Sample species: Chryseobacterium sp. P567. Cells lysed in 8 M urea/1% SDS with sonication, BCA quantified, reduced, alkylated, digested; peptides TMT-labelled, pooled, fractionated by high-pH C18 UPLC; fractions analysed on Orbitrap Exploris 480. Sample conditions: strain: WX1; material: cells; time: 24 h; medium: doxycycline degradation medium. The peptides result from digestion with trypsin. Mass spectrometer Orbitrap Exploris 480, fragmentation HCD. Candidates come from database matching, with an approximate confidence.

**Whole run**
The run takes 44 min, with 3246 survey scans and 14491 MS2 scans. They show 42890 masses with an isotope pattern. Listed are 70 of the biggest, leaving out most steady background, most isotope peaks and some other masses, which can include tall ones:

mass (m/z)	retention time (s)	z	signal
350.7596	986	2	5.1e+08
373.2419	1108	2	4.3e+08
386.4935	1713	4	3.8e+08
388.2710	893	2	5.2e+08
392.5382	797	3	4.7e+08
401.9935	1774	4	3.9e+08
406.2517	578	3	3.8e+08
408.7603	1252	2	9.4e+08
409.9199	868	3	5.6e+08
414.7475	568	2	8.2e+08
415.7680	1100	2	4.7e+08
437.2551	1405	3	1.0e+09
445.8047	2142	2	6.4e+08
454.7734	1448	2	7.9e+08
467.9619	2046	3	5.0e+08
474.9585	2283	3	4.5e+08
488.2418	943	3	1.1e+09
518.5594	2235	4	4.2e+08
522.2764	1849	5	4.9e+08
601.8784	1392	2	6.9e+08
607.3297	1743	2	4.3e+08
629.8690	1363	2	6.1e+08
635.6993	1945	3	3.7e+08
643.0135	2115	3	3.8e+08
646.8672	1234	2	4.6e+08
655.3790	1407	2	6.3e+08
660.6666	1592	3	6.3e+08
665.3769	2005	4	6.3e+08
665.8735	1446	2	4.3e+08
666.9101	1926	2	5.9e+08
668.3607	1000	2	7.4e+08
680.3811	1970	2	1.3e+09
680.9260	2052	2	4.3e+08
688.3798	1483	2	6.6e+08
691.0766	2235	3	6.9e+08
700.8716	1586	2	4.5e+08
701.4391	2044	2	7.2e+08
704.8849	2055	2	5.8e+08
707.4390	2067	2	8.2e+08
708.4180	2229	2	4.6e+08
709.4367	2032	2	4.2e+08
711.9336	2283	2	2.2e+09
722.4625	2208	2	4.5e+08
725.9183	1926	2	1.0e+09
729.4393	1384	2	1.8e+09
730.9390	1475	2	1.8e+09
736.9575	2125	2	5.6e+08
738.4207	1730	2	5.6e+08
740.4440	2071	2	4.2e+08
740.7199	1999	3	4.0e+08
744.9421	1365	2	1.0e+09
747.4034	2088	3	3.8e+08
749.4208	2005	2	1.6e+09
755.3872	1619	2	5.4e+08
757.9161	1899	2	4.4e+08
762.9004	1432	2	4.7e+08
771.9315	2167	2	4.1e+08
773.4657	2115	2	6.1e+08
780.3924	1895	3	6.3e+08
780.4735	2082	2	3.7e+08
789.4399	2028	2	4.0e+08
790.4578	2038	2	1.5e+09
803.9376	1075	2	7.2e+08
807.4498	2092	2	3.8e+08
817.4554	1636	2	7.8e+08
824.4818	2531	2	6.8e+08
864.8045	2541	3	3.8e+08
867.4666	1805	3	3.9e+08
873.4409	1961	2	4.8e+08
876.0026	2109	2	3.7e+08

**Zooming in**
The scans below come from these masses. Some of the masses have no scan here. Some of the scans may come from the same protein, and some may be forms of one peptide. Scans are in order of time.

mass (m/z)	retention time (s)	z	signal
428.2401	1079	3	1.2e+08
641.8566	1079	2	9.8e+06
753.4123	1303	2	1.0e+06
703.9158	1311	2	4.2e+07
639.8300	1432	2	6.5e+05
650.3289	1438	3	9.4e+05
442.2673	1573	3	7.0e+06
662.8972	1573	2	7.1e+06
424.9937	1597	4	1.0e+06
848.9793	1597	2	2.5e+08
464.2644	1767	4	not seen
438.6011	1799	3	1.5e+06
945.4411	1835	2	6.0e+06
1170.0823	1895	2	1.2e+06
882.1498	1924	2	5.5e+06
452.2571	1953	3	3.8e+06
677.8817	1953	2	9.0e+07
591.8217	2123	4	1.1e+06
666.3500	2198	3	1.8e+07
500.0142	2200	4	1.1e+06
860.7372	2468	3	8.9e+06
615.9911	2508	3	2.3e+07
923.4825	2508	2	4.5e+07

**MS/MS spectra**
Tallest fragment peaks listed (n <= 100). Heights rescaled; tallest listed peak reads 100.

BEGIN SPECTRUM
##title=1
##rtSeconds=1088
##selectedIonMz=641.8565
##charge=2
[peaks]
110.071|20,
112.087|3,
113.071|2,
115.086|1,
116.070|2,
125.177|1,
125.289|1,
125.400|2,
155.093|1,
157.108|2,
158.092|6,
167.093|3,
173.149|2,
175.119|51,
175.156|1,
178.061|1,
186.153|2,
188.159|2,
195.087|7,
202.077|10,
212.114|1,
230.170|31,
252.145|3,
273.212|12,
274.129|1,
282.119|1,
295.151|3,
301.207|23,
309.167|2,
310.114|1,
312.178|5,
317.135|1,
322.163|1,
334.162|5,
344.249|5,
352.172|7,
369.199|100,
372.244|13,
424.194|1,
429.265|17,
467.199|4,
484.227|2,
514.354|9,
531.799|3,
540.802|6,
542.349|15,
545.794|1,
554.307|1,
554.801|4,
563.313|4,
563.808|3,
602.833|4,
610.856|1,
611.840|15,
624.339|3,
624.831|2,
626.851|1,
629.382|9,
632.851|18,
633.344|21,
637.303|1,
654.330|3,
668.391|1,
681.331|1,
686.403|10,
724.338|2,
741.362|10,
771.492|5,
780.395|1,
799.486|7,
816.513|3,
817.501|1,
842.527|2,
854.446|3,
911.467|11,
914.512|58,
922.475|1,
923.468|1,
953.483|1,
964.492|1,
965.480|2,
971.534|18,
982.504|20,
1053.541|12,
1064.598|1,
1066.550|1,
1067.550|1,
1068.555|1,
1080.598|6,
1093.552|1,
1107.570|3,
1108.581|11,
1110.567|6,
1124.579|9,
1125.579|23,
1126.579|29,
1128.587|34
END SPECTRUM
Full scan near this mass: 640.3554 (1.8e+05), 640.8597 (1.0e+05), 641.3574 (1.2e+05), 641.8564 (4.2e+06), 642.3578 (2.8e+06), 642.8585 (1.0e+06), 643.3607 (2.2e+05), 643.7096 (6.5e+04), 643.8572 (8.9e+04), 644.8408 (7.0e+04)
Labelled peaks:
ion	m/z
y1 +R	175.119
y2 +H	312.178
y3 +G	369.199
y4 +N[+0.9840]	484.227
y6 +GL	654.330
y7 +S	741.362
y8 +I	854.446
y9 +G	911.467
y10 +A	982.504
b1 +[+229.1629]-A	301.207
b2 +A	372.244
b3 +G	429.265
b4 +I	542.349
b5 +S	629.382
b6 +G	686.403
b7 +L	799.486
b8 +N[+0.9840]	914.512
b9 +G	971.534
b10^2+ +H	554.801
y1-H2O	157.108
y1-NH3	158.092
y2-NH3	295.151
y3-NH3	352.172
y4-NH3	467.199
y6-NH3	637.303
y7-NH3	724.338
y10-H2O	964.492
y10-NH3	965.480
b6-H2O	668.391
b10-H2O^2+	545.794
a1	273.212
a2	344.249
a4	514.354
a7	771.492
p-H2O^2+	632.851
p-NH3^2+	633.344
int GH-CO	167.093
int GH	195.087
int N[+0.9840]GH	310.114
imm H	110.071
imm R-NH3	112.087
cleaved tag	230.170
Peptide matches:
1. [+229.1629]-AAGISGLN[+0.9840]GHR (99%)
Source protein: Phosphoserine aminotransferase (serC, A0A0N0ZVB0, Chryseobacterium indologenes)

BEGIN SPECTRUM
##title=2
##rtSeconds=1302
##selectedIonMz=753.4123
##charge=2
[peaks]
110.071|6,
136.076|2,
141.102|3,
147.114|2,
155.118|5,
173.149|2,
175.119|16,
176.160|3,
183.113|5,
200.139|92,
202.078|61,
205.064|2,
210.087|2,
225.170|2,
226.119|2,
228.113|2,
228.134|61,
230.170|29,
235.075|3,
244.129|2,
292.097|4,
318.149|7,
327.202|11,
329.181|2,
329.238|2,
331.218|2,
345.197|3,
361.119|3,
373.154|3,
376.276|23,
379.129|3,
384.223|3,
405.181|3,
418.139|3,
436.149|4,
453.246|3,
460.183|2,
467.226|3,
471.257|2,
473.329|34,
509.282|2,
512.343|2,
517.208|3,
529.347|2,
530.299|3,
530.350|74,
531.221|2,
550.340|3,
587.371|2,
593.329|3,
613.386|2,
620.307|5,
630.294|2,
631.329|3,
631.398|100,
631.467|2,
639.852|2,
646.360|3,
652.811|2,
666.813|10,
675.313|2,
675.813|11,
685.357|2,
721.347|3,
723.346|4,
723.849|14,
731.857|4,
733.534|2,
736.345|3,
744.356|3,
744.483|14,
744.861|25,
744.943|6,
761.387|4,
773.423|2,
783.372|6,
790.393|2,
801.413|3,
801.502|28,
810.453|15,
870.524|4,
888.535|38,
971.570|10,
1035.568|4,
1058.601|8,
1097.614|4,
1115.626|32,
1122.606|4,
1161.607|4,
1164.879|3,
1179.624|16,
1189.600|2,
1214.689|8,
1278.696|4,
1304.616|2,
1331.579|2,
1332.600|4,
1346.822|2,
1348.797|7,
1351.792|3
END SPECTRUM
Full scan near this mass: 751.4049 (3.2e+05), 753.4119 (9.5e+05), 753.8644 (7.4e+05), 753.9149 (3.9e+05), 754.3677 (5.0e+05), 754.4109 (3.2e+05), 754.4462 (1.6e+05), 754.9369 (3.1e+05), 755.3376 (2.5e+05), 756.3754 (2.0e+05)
Labelled peaks:
ion	m/z
y1 +K[+229.1629]	376.276
y2 +P	473.329
y3 +G	530.350
y4 +T	631.398
y5 +I	744.483
y6 +G	801.502
y7 +S	888.535
y8 +M[+15.9949]	1035.568
y9 +S	1122.606
y10 +G	1179.624
y11 +V	1278.696
y11^2+	639.852
b2 +NI	228.134
b3 +V	327.202
b4 +G	384.223
b5 +S	471.257
y3-H2O	512.343
y4-H2O	613.386
y7-H2O	870.524
y8-CH4SO	971.570
y8-H2O^2+	509.282
y9-CH4SO	1058.601
y10-CH4SO	1115.626
y10-H2O	1161.607
y11-CH4SO	1214.689
b5-H2O	453.246
a2	200.139
int VGS-H2O	226.119
int SM[+15.9949]	235.075
int VGS	244.129
int GSM[+15.9949]	292.097
int GITG	329.181
int GSM[+15.9949]S	379.129
int M[+15.9949]SGI	405.181
cleaved tag	230.170
Peptide matches:
1. NIVGSM[+15.9949]SGITGPK[+229.1629] (99%)
Source protein: Catalase (EU348_13065, A0A411DP06, Chryseobacterium indologenes)

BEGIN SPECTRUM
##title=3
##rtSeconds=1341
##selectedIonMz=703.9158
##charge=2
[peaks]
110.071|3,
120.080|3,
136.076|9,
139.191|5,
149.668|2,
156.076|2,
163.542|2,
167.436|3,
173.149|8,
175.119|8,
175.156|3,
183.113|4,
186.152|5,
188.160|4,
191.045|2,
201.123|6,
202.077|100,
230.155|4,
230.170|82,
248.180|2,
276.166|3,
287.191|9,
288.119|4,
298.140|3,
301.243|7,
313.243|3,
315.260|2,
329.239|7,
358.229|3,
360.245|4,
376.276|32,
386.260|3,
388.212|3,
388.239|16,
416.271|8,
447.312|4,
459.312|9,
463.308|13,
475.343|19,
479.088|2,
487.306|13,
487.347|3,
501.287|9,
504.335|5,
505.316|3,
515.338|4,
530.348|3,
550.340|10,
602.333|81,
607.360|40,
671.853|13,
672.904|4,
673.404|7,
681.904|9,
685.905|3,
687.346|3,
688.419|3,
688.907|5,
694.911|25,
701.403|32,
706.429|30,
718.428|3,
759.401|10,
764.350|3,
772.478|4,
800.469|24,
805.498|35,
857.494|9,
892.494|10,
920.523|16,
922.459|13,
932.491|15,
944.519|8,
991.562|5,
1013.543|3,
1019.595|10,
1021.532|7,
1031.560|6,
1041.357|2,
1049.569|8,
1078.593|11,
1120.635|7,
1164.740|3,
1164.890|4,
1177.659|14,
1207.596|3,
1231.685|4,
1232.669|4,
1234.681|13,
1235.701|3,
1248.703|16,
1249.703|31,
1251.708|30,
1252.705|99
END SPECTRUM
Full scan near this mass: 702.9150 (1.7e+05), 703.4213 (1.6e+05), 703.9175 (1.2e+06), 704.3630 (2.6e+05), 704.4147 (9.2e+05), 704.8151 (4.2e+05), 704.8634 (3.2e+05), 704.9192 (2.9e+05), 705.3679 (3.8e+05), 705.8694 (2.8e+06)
Labelled peaks:
ion	m/z
y1 +K[+229.1629]	376.276
y2 +S	463.308
y3 +S	550.340
y4 +G	607.360
y5 +V	706.429
y6 +V	805.498
y7 +D	920.523
y8 +V	1019.595
y9 +T	1120.635
b1 +[+229.1629]-G	287.191
b2 +T	388.239
b3 +V	487.306
b4 +D	602.333
b5 +V	701.403
b6 +V	800.469
b7 +G	857.494
b8 +S	944.519
b9 +S	1031.560
y5-H2O	688.419
b9-H2O	1013.543
a2	360.245
a3	459.312
a5	673.404
a6	772.478
p-H2O^2+	694.911
cleaved tag	230.170
Peptide matches:
1. [+229.1629]-GTVDVVGSSK[+229.1629] (99%)
Source protein: Phosphoserine aminotransferase (serC, A0A0N0ZVB0, Chryseobacterium indologenes)

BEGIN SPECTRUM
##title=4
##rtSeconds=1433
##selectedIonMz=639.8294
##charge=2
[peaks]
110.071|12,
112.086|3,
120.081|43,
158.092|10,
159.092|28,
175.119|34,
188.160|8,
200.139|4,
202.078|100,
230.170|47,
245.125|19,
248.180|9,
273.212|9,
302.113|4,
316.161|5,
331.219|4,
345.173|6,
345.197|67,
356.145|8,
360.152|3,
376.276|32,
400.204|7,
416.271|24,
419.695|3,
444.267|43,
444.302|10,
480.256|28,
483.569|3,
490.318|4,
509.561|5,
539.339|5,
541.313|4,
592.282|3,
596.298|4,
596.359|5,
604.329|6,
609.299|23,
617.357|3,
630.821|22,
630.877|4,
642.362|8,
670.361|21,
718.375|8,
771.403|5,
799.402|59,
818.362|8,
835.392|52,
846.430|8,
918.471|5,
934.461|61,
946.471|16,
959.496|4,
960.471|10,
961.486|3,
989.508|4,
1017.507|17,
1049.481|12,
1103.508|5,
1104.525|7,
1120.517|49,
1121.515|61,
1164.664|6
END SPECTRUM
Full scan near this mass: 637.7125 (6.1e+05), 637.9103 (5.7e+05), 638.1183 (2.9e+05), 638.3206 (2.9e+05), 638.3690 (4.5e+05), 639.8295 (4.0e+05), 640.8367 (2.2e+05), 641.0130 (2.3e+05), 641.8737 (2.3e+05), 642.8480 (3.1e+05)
Labelled peaks:
ion	m/z
y1 +R	175.119
y4 +FAS	480.256
y5 +E	609.299
y7 +PE	835.392
y8 +V	934.461
b1 +[+229.1629]-D	345.197
b2 +V	444.267
b3 +P	541.313
b4 +E	670.361
b5 +E	799.402
b6 +F	946.471
b7 +A	1017.507
y1-NH3	158.092
y2-NH3	245.125
y3-NH3	316.161
y7-NH3	818.362
a2	416.271
a4	642.362
a5	771.403
a6	918.471
a7	989.508
p-H2O^2+	630.821
int PEE	356.145
imm R-NH3	112.086
imm F	120.081
cleaved tag	230.170
Peptide matches:
1. [+229.1629]-DVPEEFASR (99%)
Source protein: Large ribosomal subunit assembly factor BipA (typA, A0A411DHI4, Chryseobacterium indologenes)

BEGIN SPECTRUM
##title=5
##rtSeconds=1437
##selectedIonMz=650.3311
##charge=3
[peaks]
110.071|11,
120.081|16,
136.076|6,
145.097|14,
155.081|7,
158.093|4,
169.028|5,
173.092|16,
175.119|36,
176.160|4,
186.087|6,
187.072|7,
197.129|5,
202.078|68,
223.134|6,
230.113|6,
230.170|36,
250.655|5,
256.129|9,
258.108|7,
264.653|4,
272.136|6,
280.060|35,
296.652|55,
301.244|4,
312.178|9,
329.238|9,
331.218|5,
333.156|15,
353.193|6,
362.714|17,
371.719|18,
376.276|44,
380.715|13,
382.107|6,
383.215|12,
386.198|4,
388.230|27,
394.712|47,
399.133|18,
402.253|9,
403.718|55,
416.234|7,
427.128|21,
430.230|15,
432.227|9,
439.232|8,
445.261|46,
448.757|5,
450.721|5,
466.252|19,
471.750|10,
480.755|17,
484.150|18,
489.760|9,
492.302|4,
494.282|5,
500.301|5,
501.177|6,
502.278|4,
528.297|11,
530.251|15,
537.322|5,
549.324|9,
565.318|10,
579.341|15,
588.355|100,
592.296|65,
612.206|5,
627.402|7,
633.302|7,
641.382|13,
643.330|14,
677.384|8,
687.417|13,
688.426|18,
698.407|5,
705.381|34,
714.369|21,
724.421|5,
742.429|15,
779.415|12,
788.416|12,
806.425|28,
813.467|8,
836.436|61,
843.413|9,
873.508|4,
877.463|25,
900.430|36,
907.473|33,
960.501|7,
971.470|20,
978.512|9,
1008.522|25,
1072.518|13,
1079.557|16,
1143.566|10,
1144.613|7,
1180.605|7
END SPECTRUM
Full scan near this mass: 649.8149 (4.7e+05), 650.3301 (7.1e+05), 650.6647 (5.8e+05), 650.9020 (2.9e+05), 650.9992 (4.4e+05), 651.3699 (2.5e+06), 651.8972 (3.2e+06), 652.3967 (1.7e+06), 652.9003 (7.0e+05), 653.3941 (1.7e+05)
Labelled peaks:
ion	m/z
y1 +R	175.119
y2 +H	312.178
y3 +A	383.215
y4 +M[+15.9949]	530.251
y5 +I	643.330
y6 +A	714.369
y7 +E	843.413
y8 +G	900.430
y8^2+	450.721
y9 +A	971.470
y10 +T	1072.518
y11 +A	1143.566
b2 +[+229.1629]-SQ	445.261
b3 +M[+15.9949]	592.296
b4 +L	705.381
b5 +T	806.425
b6 +A	877.463
b7 +T	978.512
y1-NH3	158.093
y4-CH4SO	466.252
y7-CH4SO	779.415
y8-CH4SO	836.436
y9-CH4SO	907.473
y10-CH4SO	1008.522
y11-CH4SO	1079.557
y12-CH4SO	1180.605
b3-CH4SO	528.297
b4-CH4SO	641.382
b5-CH4SO	742.429
b5-H2O	788.416
b6-CH4SO	813.467
b7-H2O	960.501
a4	677.384
int TAG	230.113
int AGE	258.108
imm H	110.071
cleaved tag	230.170
Peptide matches:
1. [+229.1629]-SQM[+15.9949]LTATAGEAIM[+15.9949]AHR (99%)
Source protein: Large ribosomal subunit assembly factor BipA (typA, A0A411DHI4, Chryseobacterium indologenes)

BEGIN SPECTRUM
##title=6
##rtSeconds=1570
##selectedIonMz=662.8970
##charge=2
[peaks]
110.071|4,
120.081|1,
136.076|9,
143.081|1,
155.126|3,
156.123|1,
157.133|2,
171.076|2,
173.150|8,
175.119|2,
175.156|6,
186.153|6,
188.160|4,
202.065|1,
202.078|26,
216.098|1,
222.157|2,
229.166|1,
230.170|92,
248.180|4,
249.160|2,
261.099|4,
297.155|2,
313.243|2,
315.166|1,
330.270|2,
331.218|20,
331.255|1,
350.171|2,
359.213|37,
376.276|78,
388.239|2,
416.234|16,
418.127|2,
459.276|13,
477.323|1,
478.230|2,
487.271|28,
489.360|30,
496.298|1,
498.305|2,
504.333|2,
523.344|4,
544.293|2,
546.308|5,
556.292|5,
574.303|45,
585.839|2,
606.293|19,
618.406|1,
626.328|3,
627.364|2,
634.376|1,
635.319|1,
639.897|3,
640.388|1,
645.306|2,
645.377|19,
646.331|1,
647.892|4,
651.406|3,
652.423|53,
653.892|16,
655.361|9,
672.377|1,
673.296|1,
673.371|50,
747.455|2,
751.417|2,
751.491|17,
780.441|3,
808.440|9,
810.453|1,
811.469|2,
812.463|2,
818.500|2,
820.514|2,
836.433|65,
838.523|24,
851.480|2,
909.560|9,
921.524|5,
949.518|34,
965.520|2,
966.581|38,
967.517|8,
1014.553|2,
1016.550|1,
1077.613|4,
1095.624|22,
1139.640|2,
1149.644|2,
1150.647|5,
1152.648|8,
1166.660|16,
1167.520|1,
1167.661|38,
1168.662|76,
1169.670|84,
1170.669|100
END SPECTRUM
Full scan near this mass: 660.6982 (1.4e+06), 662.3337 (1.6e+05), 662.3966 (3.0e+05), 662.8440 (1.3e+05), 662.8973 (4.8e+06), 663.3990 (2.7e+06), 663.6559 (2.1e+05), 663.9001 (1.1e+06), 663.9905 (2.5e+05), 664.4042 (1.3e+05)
Labelled peaks:
ion	m/z
y1 +K[+229.1629]	376.276
y2 +I	489.360
y3 +Y	652.423
y4 +V	751.491
y5 +S	838.523
y6 +A	909.560
y7 +G	966.581
b1 +[+229.1629]-E	359.213
b2 +G	416.234
b3 +A	487.271
b4 +S	574.303
b5 +V	673.371
b6 +Y	836.433
b7 +I	949.518
y5-H2O	820.514
b4-H2O	556.292
b5-H2O	655.361
a1	331.218
a2	388.239
a3	459.276
a4	546.308
a5	645.377
a6	808.440
a7	921.524
p-H2O^2+	653.892
int GAS	216.098
int GASV	315.166
int SVY	350.171
imm Y	136.076
cleaved tag	230.170
Peptide matches:
1. [+229.1629]-EGASVYIK[+229.1629] (99%)
Source protein: Nuclear transport factor 2 family protein (EU348_20570, A0A411DSS5, Chryseobacterium indologenes)

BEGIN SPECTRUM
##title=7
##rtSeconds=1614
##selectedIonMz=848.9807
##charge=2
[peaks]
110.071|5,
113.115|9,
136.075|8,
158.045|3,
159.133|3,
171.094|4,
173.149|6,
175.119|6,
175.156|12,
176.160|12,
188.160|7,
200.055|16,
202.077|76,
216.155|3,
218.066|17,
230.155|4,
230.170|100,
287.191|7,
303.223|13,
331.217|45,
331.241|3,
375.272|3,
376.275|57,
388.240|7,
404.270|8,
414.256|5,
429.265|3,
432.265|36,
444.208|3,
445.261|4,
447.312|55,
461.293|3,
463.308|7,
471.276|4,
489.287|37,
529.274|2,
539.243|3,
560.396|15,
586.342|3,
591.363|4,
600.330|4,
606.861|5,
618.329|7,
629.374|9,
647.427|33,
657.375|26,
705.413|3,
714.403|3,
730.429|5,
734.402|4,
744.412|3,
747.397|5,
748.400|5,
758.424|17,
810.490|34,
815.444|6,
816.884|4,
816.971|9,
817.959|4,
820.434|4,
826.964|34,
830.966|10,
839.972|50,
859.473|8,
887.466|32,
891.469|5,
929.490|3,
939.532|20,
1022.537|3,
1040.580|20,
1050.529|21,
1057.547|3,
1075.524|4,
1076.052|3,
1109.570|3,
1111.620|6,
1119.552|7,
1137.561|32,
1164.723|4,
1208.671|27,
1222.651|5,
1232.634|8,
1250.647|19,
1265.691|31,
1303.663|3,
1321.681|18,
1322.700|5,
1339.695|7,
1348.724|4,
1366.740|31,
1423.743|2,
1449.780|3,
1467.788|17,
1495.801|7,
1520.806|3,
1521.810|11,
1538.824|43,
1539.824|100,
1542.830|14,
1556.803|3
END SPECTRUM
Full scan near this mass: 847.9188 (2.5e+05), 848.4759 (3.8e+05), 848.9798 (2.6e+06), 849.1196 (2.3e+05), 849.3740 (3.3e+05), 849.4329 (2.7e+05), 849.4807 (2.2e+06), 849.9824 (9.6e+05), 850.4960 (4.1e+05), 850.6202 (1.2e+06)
Labelled peaks:
ion	m/z
y1 +K[+229.1629]	376.275
y2 +A	447.312
y3 +I	560.396
y4 +S	647.427
y5 +Y	810.490
y6 +E	939.532
y7 +T	1040.580
y8 +A	1111.620
y9 +P	1208.671
y10 +G	1265.691
y11 +T	1366.740
b1 +[+229.1629]-T	331.217
b2 +T	432.265
b3 +G	489.287
b4 +P	586.342
b5 +A	657.375
b6 +T	758.424
b7 +E	887.466
b8 +Y	1050.529
b9 +S	1137.561
b10 +I	1250.647
b11 +A	1321.681
y11-H2O	1348.724
b2-H2O	414.256
b3-H2O	471.276
b9-H2O	1119.552
b10-H2O	1232.634
b11-H2O	1303.663
a1	303.223
a2	404.270
a3	461.293
a6	730.429
a7	859.473
a8	1022.537
a9	1109.570
a10	1222.651
p-H2O^2+	839.972
imm Y	136.075
cleaved tag	230.170
Peptide matches:
1. [+229.1629]-TTGPATEYSIAK[+229.1629] (99%)
Source protein: Large ribosomal subunit assembly factor BipA (typA, A0A411DHI4, Chryseobacterium indologenes)

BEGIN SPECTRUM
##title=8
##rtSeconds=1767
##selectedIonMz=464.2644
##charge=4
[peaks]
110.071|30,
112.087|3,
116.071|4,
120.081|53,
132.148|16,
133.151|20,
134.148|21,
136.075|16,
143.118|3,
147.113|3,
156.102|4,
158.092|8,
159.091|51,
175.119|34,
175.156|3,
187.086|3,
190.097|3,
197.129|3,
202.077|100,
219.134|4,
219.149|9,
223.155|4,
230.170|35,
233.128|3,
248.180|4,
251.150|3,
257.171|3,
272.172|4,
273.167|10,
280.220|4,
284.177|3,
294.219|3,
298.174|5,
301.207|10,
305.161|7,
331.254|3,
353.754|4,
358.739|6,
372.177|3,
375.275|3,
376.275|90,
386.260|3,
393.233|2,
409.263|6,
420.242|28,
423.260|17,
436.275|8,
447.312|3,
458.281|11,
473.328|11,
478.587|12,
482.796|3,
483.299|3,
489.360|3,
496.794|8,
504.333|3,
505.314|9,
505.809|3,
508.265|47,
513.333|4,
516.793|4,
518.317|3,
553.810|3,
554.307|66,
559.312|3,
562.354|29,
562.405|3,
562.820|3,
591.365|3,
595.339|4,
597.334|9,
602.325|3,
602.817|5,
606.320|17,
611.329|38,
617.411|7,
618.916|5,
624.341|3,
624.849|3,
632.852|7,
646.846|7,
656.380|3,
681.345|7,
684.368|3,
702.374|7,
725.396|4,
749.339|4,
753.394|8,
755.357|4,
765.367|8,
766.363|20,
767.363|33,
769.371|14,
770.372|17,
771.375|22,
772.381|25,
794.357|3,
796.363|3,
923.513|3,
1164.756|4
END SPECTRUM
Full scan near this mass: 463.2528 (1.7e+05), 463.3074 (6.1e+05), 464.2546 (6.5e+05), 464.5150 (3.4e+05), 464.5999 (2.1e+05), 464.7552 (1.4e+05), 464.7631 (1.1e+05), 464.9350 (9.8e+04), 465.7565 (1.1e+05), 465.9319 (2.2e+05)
Labelled peaks:
ion	m/z
y1 +K[+229.1629]	376.275
y2 +W	562.354
b1^2+ +[+229.1629]-K[+229.1629]	294.219
b2^2+ +E	358.739
b3^2+ +E	423.260
b4^2+ +F	496.794
b5^2+ +D	554.307
b6^2+ +N	611.329
b7^2+ +A	646.846
y2-NH3^2+	273.167
b6-H2O^2+	602.325
b6-NH3^2+	602.817
imm F	120.081
imm W	159.091
cleaved tag	230.170
Peptide matches:
1. [+229.1629]-K[+229.1629]EEFDNAWK[+229.1629] (95%)
Source protein: Phosphoserine aminotransferase (serC, A0A0N0ZVB0, Chryseobacterium indologenes)

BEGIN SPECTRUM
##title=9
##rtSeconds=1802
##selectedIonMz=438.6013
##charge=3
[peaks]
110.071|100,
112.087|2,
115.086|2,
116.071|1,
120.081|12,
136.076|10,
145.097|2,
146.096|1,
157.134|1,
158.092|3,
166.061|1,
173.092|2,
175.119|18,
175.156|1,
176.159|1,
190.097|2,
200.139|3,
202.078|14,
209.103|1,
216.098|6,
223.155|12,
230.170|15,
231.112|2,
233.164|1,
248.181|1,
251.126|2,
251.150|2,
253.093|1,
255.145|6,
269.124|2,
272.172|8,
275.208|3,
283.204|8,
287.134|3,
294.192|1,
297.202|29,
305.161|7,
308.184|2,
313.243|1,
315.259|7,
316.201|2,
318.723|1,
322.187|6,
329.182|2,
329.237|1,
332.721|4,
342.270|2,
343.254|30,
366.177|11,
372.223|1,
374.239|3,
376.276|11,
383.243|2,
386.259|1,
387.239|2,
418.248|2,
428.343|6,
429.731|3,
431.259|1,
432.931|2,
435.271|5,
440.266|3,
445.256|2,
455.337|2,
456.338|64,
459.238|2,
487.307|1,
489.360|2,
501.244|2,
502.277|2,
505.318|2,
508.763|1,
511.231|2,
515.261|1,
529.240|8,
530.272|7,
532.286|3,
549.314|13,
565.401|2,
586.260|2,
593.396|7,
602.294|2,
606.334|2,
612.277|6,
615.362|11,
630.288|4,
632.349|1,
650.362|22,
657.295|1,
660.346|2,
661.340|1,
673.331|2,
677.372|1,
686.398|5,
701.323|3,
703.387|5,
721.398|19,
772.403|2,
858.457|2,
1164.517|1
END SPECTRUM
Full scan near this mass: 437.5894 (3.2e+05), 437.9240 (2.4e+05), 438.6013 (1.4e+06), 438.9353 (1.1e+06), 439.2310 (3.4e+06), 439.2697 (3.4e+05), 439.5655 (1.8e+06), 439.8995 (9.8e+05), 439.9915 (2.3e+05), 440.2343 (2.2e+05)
Labelled peaks:
ion	m/z
y1 +R	175.119
y2 +F	322.187
y3 +I	435.271
y4 +N	549.314
y5 +T	650.362
y6 +A	721.398
y7 +H	858.457
y7^2+	429.731
b1 +[+229.1629]-I	343.254
b2 +I	456.338
b3 +H	593.396
b3^2+	297.202
b4^2+ +A	332.721
b5^2+ +T	383.243
b6^2+ +N	440.266
y1-NH3	158.092
y2-NH3	305.161
y3-NH3	418.248
y4-NH3	532.286
y5-H2O	632.349
y6-H2O	703.387
b5-H2O^2+	374.239
b6-H2O^2+	431.259
a1	315.259
a2	428.343
a3	565.401
int AT-CO	145.097
int AT	173.092
int HA	209.103
int TN	216.098
int IH-CO	223.155
int IH	251.150
int ATN-H2O	269.124
int ATN	287.134
int TNI	329.182
imm H	110.071
imm R-NH3	112.087
imm F	120.081
cleaved tag	230.170
Peptide matches:
1. [+229.1629]-IIHATNIFR (99%)
Source protein: Large ribosomal subunit assembly factor BipA (typA, A0A411DHI4, Chryseobacterium indologenes)

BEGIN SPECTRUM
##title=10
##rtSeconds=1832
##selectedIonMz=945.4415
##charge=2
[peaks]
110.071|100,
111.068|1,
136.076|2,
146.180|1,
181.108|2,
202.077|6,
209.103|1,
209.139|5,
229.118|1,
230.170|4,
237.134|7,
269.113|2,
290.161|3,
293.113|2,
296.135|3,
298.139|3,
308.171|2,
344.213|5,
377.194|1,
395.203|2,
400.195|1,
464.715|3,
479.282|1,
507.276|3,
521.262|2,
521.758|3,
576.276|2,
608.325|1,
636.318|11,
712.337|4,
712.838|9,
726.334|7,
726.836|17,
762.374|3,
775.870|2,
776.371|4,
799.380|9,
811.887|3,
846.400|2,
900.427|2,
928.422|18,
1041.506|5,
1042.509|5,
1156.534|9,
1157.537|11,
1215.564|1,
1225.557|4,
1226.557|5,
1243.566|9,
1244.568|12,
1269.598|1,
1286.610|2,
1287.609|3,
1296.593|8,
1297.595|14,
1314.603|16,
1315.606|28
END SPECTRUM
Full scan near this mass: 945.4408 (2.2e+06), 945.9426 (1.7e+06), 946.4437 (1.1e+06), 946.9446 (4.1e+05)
Labelled peaks:
ion	m/z
y2 +SY	269.113
y5 +HVA	576.276
b1 +[+229.1629]-N	344.213
b2 +Y	507.276
b3 +E	636.318
b4 +Y	799.380
b5 +E	928.422
b6 +L	1041.506
b7 +D	1156.534
b8 +S	1243.566
b9 +A	1314.603
b10^2+ +H	726.334
b11^2+ +V	775.870
b8-H2O	1225.557
b9-H2O	1296.593
a2	479.282
a3	608.325
a5	900.427
a8	1215.564
a9	1286.610
int AH-CO	181.108
int AH	209.103
int HV-CO	209.139
int LD	229.118
int HV	237.134
int YE	293.113
int SAH	296.135
int AHV	308.171
int SAHV	395.203
imm H	110.071
imm Y	136.076
cleaved tag	230.170
b6 13C	1042.509
b7 13C	1157.537
b8-H2O 13C	1226.557
b8 13C	1244.568
a9 13C	1287.609
Peptide matches:
1. [+229.1629]-NYEYELDSAHVASY (99%)
Source protein: Catalase (EU348_13065, A0A411DP06, Chryseobacterium indologenes)

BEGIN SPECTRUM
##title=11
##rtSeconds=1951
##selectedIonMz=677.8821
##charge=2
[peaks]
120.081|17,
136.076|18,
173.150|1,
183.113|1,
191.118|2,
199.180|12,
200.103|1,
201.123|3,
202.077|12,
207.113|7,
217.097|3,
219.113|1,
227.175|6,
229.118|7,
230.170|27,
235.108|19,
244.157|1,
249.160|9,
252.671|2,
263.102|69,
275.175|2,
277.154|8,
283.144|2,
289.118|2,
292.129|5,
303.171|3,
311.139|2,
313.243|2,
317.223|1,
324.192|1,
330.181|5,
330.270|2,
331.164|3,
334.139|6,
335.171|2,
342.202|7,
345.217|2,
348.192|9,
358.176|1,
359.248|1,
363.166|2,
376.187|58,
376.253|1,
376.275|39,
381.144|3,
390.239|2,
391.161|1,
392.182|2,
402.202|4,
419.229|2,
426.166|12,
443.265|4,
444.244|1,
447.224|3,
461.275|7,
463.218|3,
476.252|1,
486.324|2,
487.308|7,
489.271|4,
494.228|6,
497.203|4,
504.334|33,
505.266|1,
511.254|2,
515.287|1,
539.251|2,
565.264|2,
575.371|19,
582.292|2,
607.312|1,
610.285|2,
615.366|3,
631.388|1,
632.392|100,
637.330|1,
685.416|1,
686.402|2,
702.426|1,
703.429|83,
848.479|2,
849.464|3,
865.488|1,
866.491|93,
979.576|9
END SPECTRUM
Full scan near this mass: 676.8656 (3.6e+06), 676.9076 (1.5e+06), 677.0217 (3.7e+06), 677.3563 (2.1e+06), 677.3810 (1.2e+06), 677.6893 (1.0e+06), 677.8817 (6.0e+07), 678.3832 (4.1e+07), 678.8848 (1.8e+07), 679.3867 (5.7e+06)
Labelled peaks:
ion	m/z
y1 +K[+229.1629]	376.275
y2 +Q	504.334
y3 +A	575.371
y4 +G	632.392
y5 +A	703.429
y6 +Y	866.491
y7 +I	979.576
b2 +FD	263.102
b3 +L	376.187
b4 +I	489.271
y1-NH3	359.248
y2-H2O	486.324
y2-NH3	487.308
y4-NH3	615.366
y5-NH3	686.402
y6-NH3	849.464
b3-H2O	358.176
a2	235.108
a3	348.192
a4	461.275
int LI-CO	199.180
int AQ	200.103
int DL-CO	201.123
int LI	227.175
int DL	229.118
int IY-CO	249.160
int IY	277.154
int YAG	292.129
int DLI	342.202
int YAGA	363.166
int LIY	390.239
int DLIY	505.266
imm F	120.081
imm Y	136.076
cleaved tag	230.170
Peptide matches:
1. FDLIYAGAQK[+229.1629] (99%)
Source protein: Phosphoserine aminotransferase (serC, A0A0N0ZVB0, Chryseobacterium indologenes)

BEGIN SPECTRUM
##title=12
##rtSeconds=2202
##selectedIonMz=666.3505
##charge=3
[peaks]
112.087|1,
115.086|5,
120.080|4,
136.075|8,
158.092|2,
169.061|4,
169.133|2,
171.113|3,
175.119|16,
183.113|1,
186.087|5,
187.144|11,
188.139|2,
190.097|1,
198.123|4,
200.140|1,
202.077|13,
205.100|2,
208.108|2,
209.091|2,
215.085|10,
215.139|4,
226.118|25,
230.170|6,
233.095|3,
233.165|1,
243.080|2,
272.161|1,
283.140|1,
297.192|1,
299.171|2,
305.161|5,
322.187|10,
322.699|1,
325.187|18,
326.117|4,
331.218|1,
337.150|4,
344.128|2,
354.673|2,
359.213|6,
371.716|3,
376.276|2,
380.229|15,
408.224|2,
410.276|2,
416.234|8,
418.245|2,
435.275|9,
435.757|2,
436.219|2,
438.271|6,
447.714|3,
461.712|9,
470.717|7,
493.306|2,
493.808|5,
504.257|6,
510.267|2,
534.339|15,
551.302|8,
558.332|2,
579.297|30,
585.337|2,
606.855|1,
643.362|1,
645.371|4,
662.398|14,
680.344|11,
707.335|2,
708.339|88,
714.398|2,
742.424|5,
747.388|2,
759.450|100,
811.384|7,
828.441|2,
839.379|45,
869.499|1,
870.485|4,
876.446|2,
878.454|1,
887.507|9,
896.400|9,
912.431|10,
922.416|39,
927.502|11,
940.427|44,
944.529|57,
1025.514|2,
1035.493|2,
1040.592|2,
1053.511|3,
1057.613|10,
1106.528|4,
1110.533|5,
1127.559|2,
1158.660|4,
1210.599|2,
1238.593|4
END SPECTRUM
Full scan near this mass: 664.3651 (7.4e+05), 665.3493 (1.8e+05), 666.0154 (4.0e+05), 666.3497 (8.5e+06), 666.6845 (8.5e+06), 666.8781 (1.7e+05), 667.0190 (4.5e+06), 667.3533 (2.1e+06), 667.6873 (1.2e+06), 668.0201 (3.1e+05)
Labelled peaks:
ion	m/z
y1 +R	175.119
y2 +F	322.187
y3 +I	435.275
y4 +V	534.339
y5 +Q	662.398
y6 +P	759.450
y6^2+	380.229
y7 +Q	887.507
y8 +G	944.529
y9 +I	1057.613
y10 +T	1158.660
b1 +[+229.1629]-E	359.213
b2 +G	416.234
b3 +Y	579.297
b4 +E	708.339
b5 +M	839.379
b6 +T	940.427
b7 +I	1053.511
b8 +G	1110.533
b9 +Q	1238.593
y1-NH3	158.092
y2-NH3	305.161
y3-NH3	418.245
y5-NH3	645.371
y6-NH3	742.424
y6-NH3^2+	371.716
y7-NH3	870.485
y8-NH3	927.502
y9-NH3	1040.592
b6-H2O	922.416
b7-H2O	1035.493
a1	331.218
a3	551.302
a4	680.344
a5	811.384
a6	912.431
a7	1025.514
a9	1210.599
int IG	171.113
int GQ	186.087
int TI-CO	187.144
int QP-CO	198.123
int MT-CO	205.100
int MT-H2O	215.085
int TI	215.139
int QP	226.118
int MT	233.095
int TIG	272.161
int GQP	283.140
int IGQ	299.171
int PQV	325.187
int PQVI	438.271
int PQVIF	585.337
imm R-NH3	112.087
imm F	120.080
imm Y	136.075
cleaved tag	230.170
Peptide matches:
1. [+229.1629]-EGYEMTIGQPQVIFR (99%)
Source protein: Large ribosomal subunit assembly factor BipA (typA, A0A411DHI4, Chryseobacterium indologenes)

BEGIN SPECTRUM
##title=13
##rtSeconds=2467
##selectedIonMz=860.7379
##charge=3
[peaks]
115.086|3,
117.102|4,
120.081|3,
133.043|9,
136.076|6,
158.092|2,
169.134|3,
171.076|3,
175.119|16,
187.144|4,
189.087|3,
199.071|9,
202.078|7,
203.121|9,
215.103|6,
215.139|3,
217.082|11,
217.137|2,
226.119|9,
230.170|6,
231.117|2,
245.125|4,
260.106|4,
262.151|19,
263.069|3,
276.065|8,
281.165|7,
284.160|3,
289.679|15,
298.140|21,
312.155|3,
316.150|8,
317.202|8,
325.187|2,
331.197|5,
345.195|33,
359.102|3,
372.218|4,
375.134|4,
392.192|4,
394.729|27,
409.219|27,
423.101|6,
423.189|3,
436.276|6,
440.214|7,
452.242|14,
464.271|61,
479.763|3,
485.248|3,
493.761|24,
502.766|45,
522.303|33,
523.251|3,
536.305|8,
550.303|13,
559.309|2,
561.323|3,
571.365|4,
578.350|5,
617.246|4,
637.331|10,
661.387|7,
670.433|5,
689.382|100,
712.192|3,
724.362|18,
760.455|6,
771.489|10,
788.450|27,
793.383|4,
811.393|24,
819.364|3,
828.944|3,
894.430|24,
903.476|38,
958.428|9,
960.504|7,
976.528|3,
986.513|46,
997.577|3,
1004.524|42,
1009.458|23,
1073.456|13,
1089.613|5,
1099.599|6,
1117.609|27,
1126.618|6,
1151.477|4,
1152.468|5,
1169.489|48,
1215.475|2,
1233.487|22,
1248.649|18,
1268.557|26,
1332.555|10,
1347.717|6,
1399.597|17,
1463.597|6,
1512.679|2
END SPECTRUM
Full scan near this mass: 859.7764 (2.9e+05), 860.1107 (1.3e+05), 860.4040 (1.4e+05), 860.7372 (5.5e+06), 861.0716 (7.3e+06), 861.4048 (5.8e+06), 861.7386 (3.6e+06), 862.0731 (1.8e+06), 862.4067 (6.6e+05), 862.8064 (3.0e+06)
Labelled peaks:
ion	m/z
y1 +R	175.119
y2 +S	262.151
y3 +F	409.219
y4 +I	522.303
y5 +D	637.331
y6 +S	724.362
y7 +S	811.393
y8 +M[+15.9949]	958.428
y9 +D	1073.456
y10 +C[+57.0215]	1233.487
y10^2+	617.246
y11 +V	1332.555
y12 +M	1463.597
b1 +[+229.1629]-S	317.202
b2 +F	464.271
b3 +P	561.323
b6 +EVN	903.476
b7 +T	1004.524
b8 +L	1117.609
b9 +M	1248.649
b10 +V	1347.717
y1-NH3	158.092
y2-NH3	245.125
y3-NH3	392.192
y7-H2O	793.383
y8-CH4SO	894.430
y9-CH4SO	1009.458
y10-CH4SO	1169.489
y10-H2O	1215.475
y11-CH4SO	1268.557
y12-CH4SO	1399.597
y13-CH4SO	1512.679
b7-H2O	986.513
b8-H2O	1099.599
a2	436.276
a7	976.528
a8	1089.613
int TL-CO	187.144
int MV-CO	203.121
int TL	215.139
int MV	231.117
int VC[+57.0215]	260.106
int DM[+15.9949]	263.069
int C[+57.0215]D	276.065
int SDI-H2O	298.140
int SDI	316.150
int VC[+57.0215]D	375.134
int C[+57.0215]DM[+15.9949]	423.101
int PEVN	440.214
imm F	120.081
imm C(cam)	133.043
cleaved tag	230.170
Peptide matches:
1. [+229.1629]-SFPEVNTLMVC[+57.0215]DM[+15.9949]SSDIFSR (99%)
Source protein: Phosphoserine aminotransferase (serC, A0A0N0ZVB0, Chryseobacterium indologenes)

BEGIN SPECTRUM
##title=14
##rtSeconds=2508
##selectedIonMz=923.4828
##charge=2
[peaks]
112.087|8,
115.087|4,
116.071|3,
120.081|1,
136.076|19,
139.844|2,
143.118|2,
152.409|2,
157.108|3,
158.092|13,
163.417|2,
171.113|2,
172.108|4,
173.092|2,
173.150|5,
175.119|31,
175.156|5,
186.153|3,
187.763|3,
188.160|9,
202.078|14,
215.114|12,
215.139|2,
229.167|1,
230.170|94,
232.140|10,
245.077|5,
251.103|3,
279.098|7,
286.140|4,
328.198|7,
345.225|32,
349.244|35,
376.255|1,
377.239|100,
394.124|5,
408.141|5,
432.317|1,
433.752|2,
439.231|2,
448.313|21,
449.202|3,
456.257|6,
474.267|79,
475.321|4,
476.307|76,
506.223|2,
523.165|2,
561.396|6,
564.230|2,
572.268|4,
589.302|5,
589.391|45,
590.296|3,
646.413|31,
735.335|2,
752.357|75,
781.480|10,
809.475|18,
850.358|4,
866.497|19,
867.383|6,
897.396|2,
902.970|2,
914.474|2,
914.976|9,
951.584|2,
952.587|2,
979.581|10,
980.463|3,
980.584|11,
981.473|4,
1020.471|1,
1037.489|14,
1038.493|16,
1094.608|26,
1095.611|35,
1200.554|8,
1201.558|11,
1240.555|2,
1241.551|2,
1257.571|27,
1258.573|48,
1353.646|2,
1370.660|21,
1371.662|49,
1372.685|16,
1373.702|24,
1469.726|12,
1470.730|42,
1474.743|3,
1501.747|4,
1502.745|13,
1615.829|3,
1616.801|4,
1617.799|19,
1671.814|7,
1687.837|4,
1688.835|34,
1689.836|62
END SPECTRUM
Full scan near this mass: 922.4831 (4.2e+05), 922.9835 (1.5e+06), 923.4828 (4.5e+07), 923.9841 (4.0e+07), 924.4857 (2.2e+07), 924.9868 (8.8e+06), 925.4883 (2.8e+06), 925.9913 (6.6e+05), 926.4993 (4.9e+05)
Labelled peaks:
ion	m/z
y1 +R	175.119
y2 +G	232.140
y3 +L	345.225
y4 +E	474.267
y6 +YD	752.357
y7 +D	867.383
y8 +L	980.463
y9 +G	1037.489
y10 +Y	1200.554
y11 +G	1257.571
y12 +L	1370.660
y13 +V	1469.726
b1 +[+229.1629]-F	377.239
b2 +V	476.307
b3 +L	589.391
b4 +G	646.413
b5 +Y	809.475
b6 +G	866.497
b7 +L	979.581
b8 +D	1094.608
b11 +YDE	1501.747
y1-H2O	157.108
y1-NH3	158.092
y2-NH3	215.114
y3-NH3	328.198
y4-H2O	456.257
y5-NH3	572.268
y6-NH3	735.335
y7-NH3	850.358
y9-NH3	1020.471
y11-NH3	1240.555
a1	349.244
a2	448.313
a3	561.396
a5	781.480
a7	951.584
p-H2O^2+	914.474
p-NH3^2+	914.976
int LG-CO	143.118
int LG	171.113
int DE	245.077
int DY-CO	251.103
int DY	279.098
int GLD	286.140
int DYD	394.124
int YDE	408.141
int YGLD	449.202
int DYDE	523.165
imm R-NH3	112.087
imm F	120.081
imm Y	136.076
cleaved tag	230.170
a7 13C	952.587
b7 13C	980.584
y8 13C	981.473
y9 13C	1038.493
b8 13C	1095.611
y11-NH3 13C	1241.551
Peptide matches:
1. [+229.1629]-FVLGYGLDYDELGR (99%)
Source protein: Hypoxanthine phosphoribosyltransferase (EG352_20885, A0A1Z3VXB9, Chryseobacterium indologenes)

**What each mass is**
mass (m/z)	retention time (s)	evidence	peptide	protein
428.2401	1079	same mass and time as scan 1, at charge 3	[+229.1629]-AAGISGLN[+0.9840]GHR	serC
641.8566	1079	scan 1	[+229.1629]-AAGISGLN[+0.9840]GHR	serC
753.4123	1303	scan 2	NIVGSM[+15.9949]SGITGPK[+229.1629]	Catalase (A0A411DP06)
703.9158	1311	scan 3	[+229.1629]-GTVDVVGSSK[+229.1629]	serC
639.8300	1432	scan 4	[+229.1629]-DVPEEFASR	typA
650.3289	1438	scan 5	[+229.1629]-SQM[+15.9949]LTATAGEAIM[+15.9949]AHR	typA
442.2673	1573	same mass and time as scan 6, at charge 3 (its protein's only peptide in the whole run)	[+229.1629]-EGASVYIK[+229.1629]	Nuclear transport factor 2 family protein (A0A411DSS5) (rests on one peptide)
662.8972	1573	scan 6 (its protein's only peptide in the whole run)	[+229.1629]-EGASVYIK[+229.1629]	Nuclear transport factor 2 family protein (A0A411DSS5) (rests on one peptide)
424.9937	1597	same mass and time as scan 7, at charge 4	[+229.1629]-TTGPATEYSIAK[+229.1629]	typA
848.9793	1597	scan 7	[+229.1629]-TTGPATEYSIAK[+229.1629]	typA
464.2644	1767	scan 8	[+229.1629]-K[+229.1629]EEFDNAWK[+229.1629]	serC
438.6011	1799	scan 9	[+229.1629]-IIHATNIFR	typA
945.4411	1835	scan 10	[+229.1629]-NYEYELDSAHVASY	Catalase (A0A411DP06)
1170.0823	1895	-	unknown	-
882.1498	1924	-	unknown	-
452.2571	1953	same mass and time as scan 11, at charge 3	FDLIYAGAQK[+229.1629]	serC
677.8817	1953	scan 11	FDLIYAGAQK[+229.1629]	serC
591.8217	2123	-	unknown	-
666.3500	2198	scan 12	[+229.1629]-EGYEMTIGQPQVIFR	typA
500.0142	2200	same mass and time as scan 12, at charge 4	[+229.1629]-EGYEMTIGQPQVIFR	typA
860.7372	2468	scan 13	[+229.1629]-SFPEVNTLMVC[+57.0215]DM[+15.9949]SSDIFSR	serC
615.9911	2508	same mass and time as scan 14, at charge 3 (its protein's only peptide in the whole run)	[+229.1629]-FVLGYGLDYDELGR	Hypoxanthine phosphoribosyltransferase (A0A1Z3VXB9) (rests on one peptide)
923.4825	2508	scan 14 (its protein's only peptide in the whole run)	[+229.1629]-FVLGYGLDYDELGR	Hypoxanthine phosphoribosyltransferase (A0A1Z3VXB9) (rests on one peptide)

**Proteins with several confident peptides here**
- Scans 1, 3, 8, 11 and 13: 5 peptides of Phosphoserine aminotransferase (serC, A0A0N0ZVB0, Chryseobacterium indologenes). These scans cover residues 114-123, 158-177, 184-193 and 306-325 of its 354 residues.
- Scans 2 and 10: 2 peptides of Catalase (EU348_13065, A0A411DP06, Chryseobacterium indologenes). These scans cover residues 398-411 and 443-455 of its 495 residues.
- Scans 4, 5, 7, 9 and 12: 5 peptides of Large ribosomal subunit assembly factor BipA (typA, A0A411DHI4, Chryseobacterium indologenes). These scans cover residues 24-32, 373-387, 403-411, 449-464 and 487-498 of its 601 residues.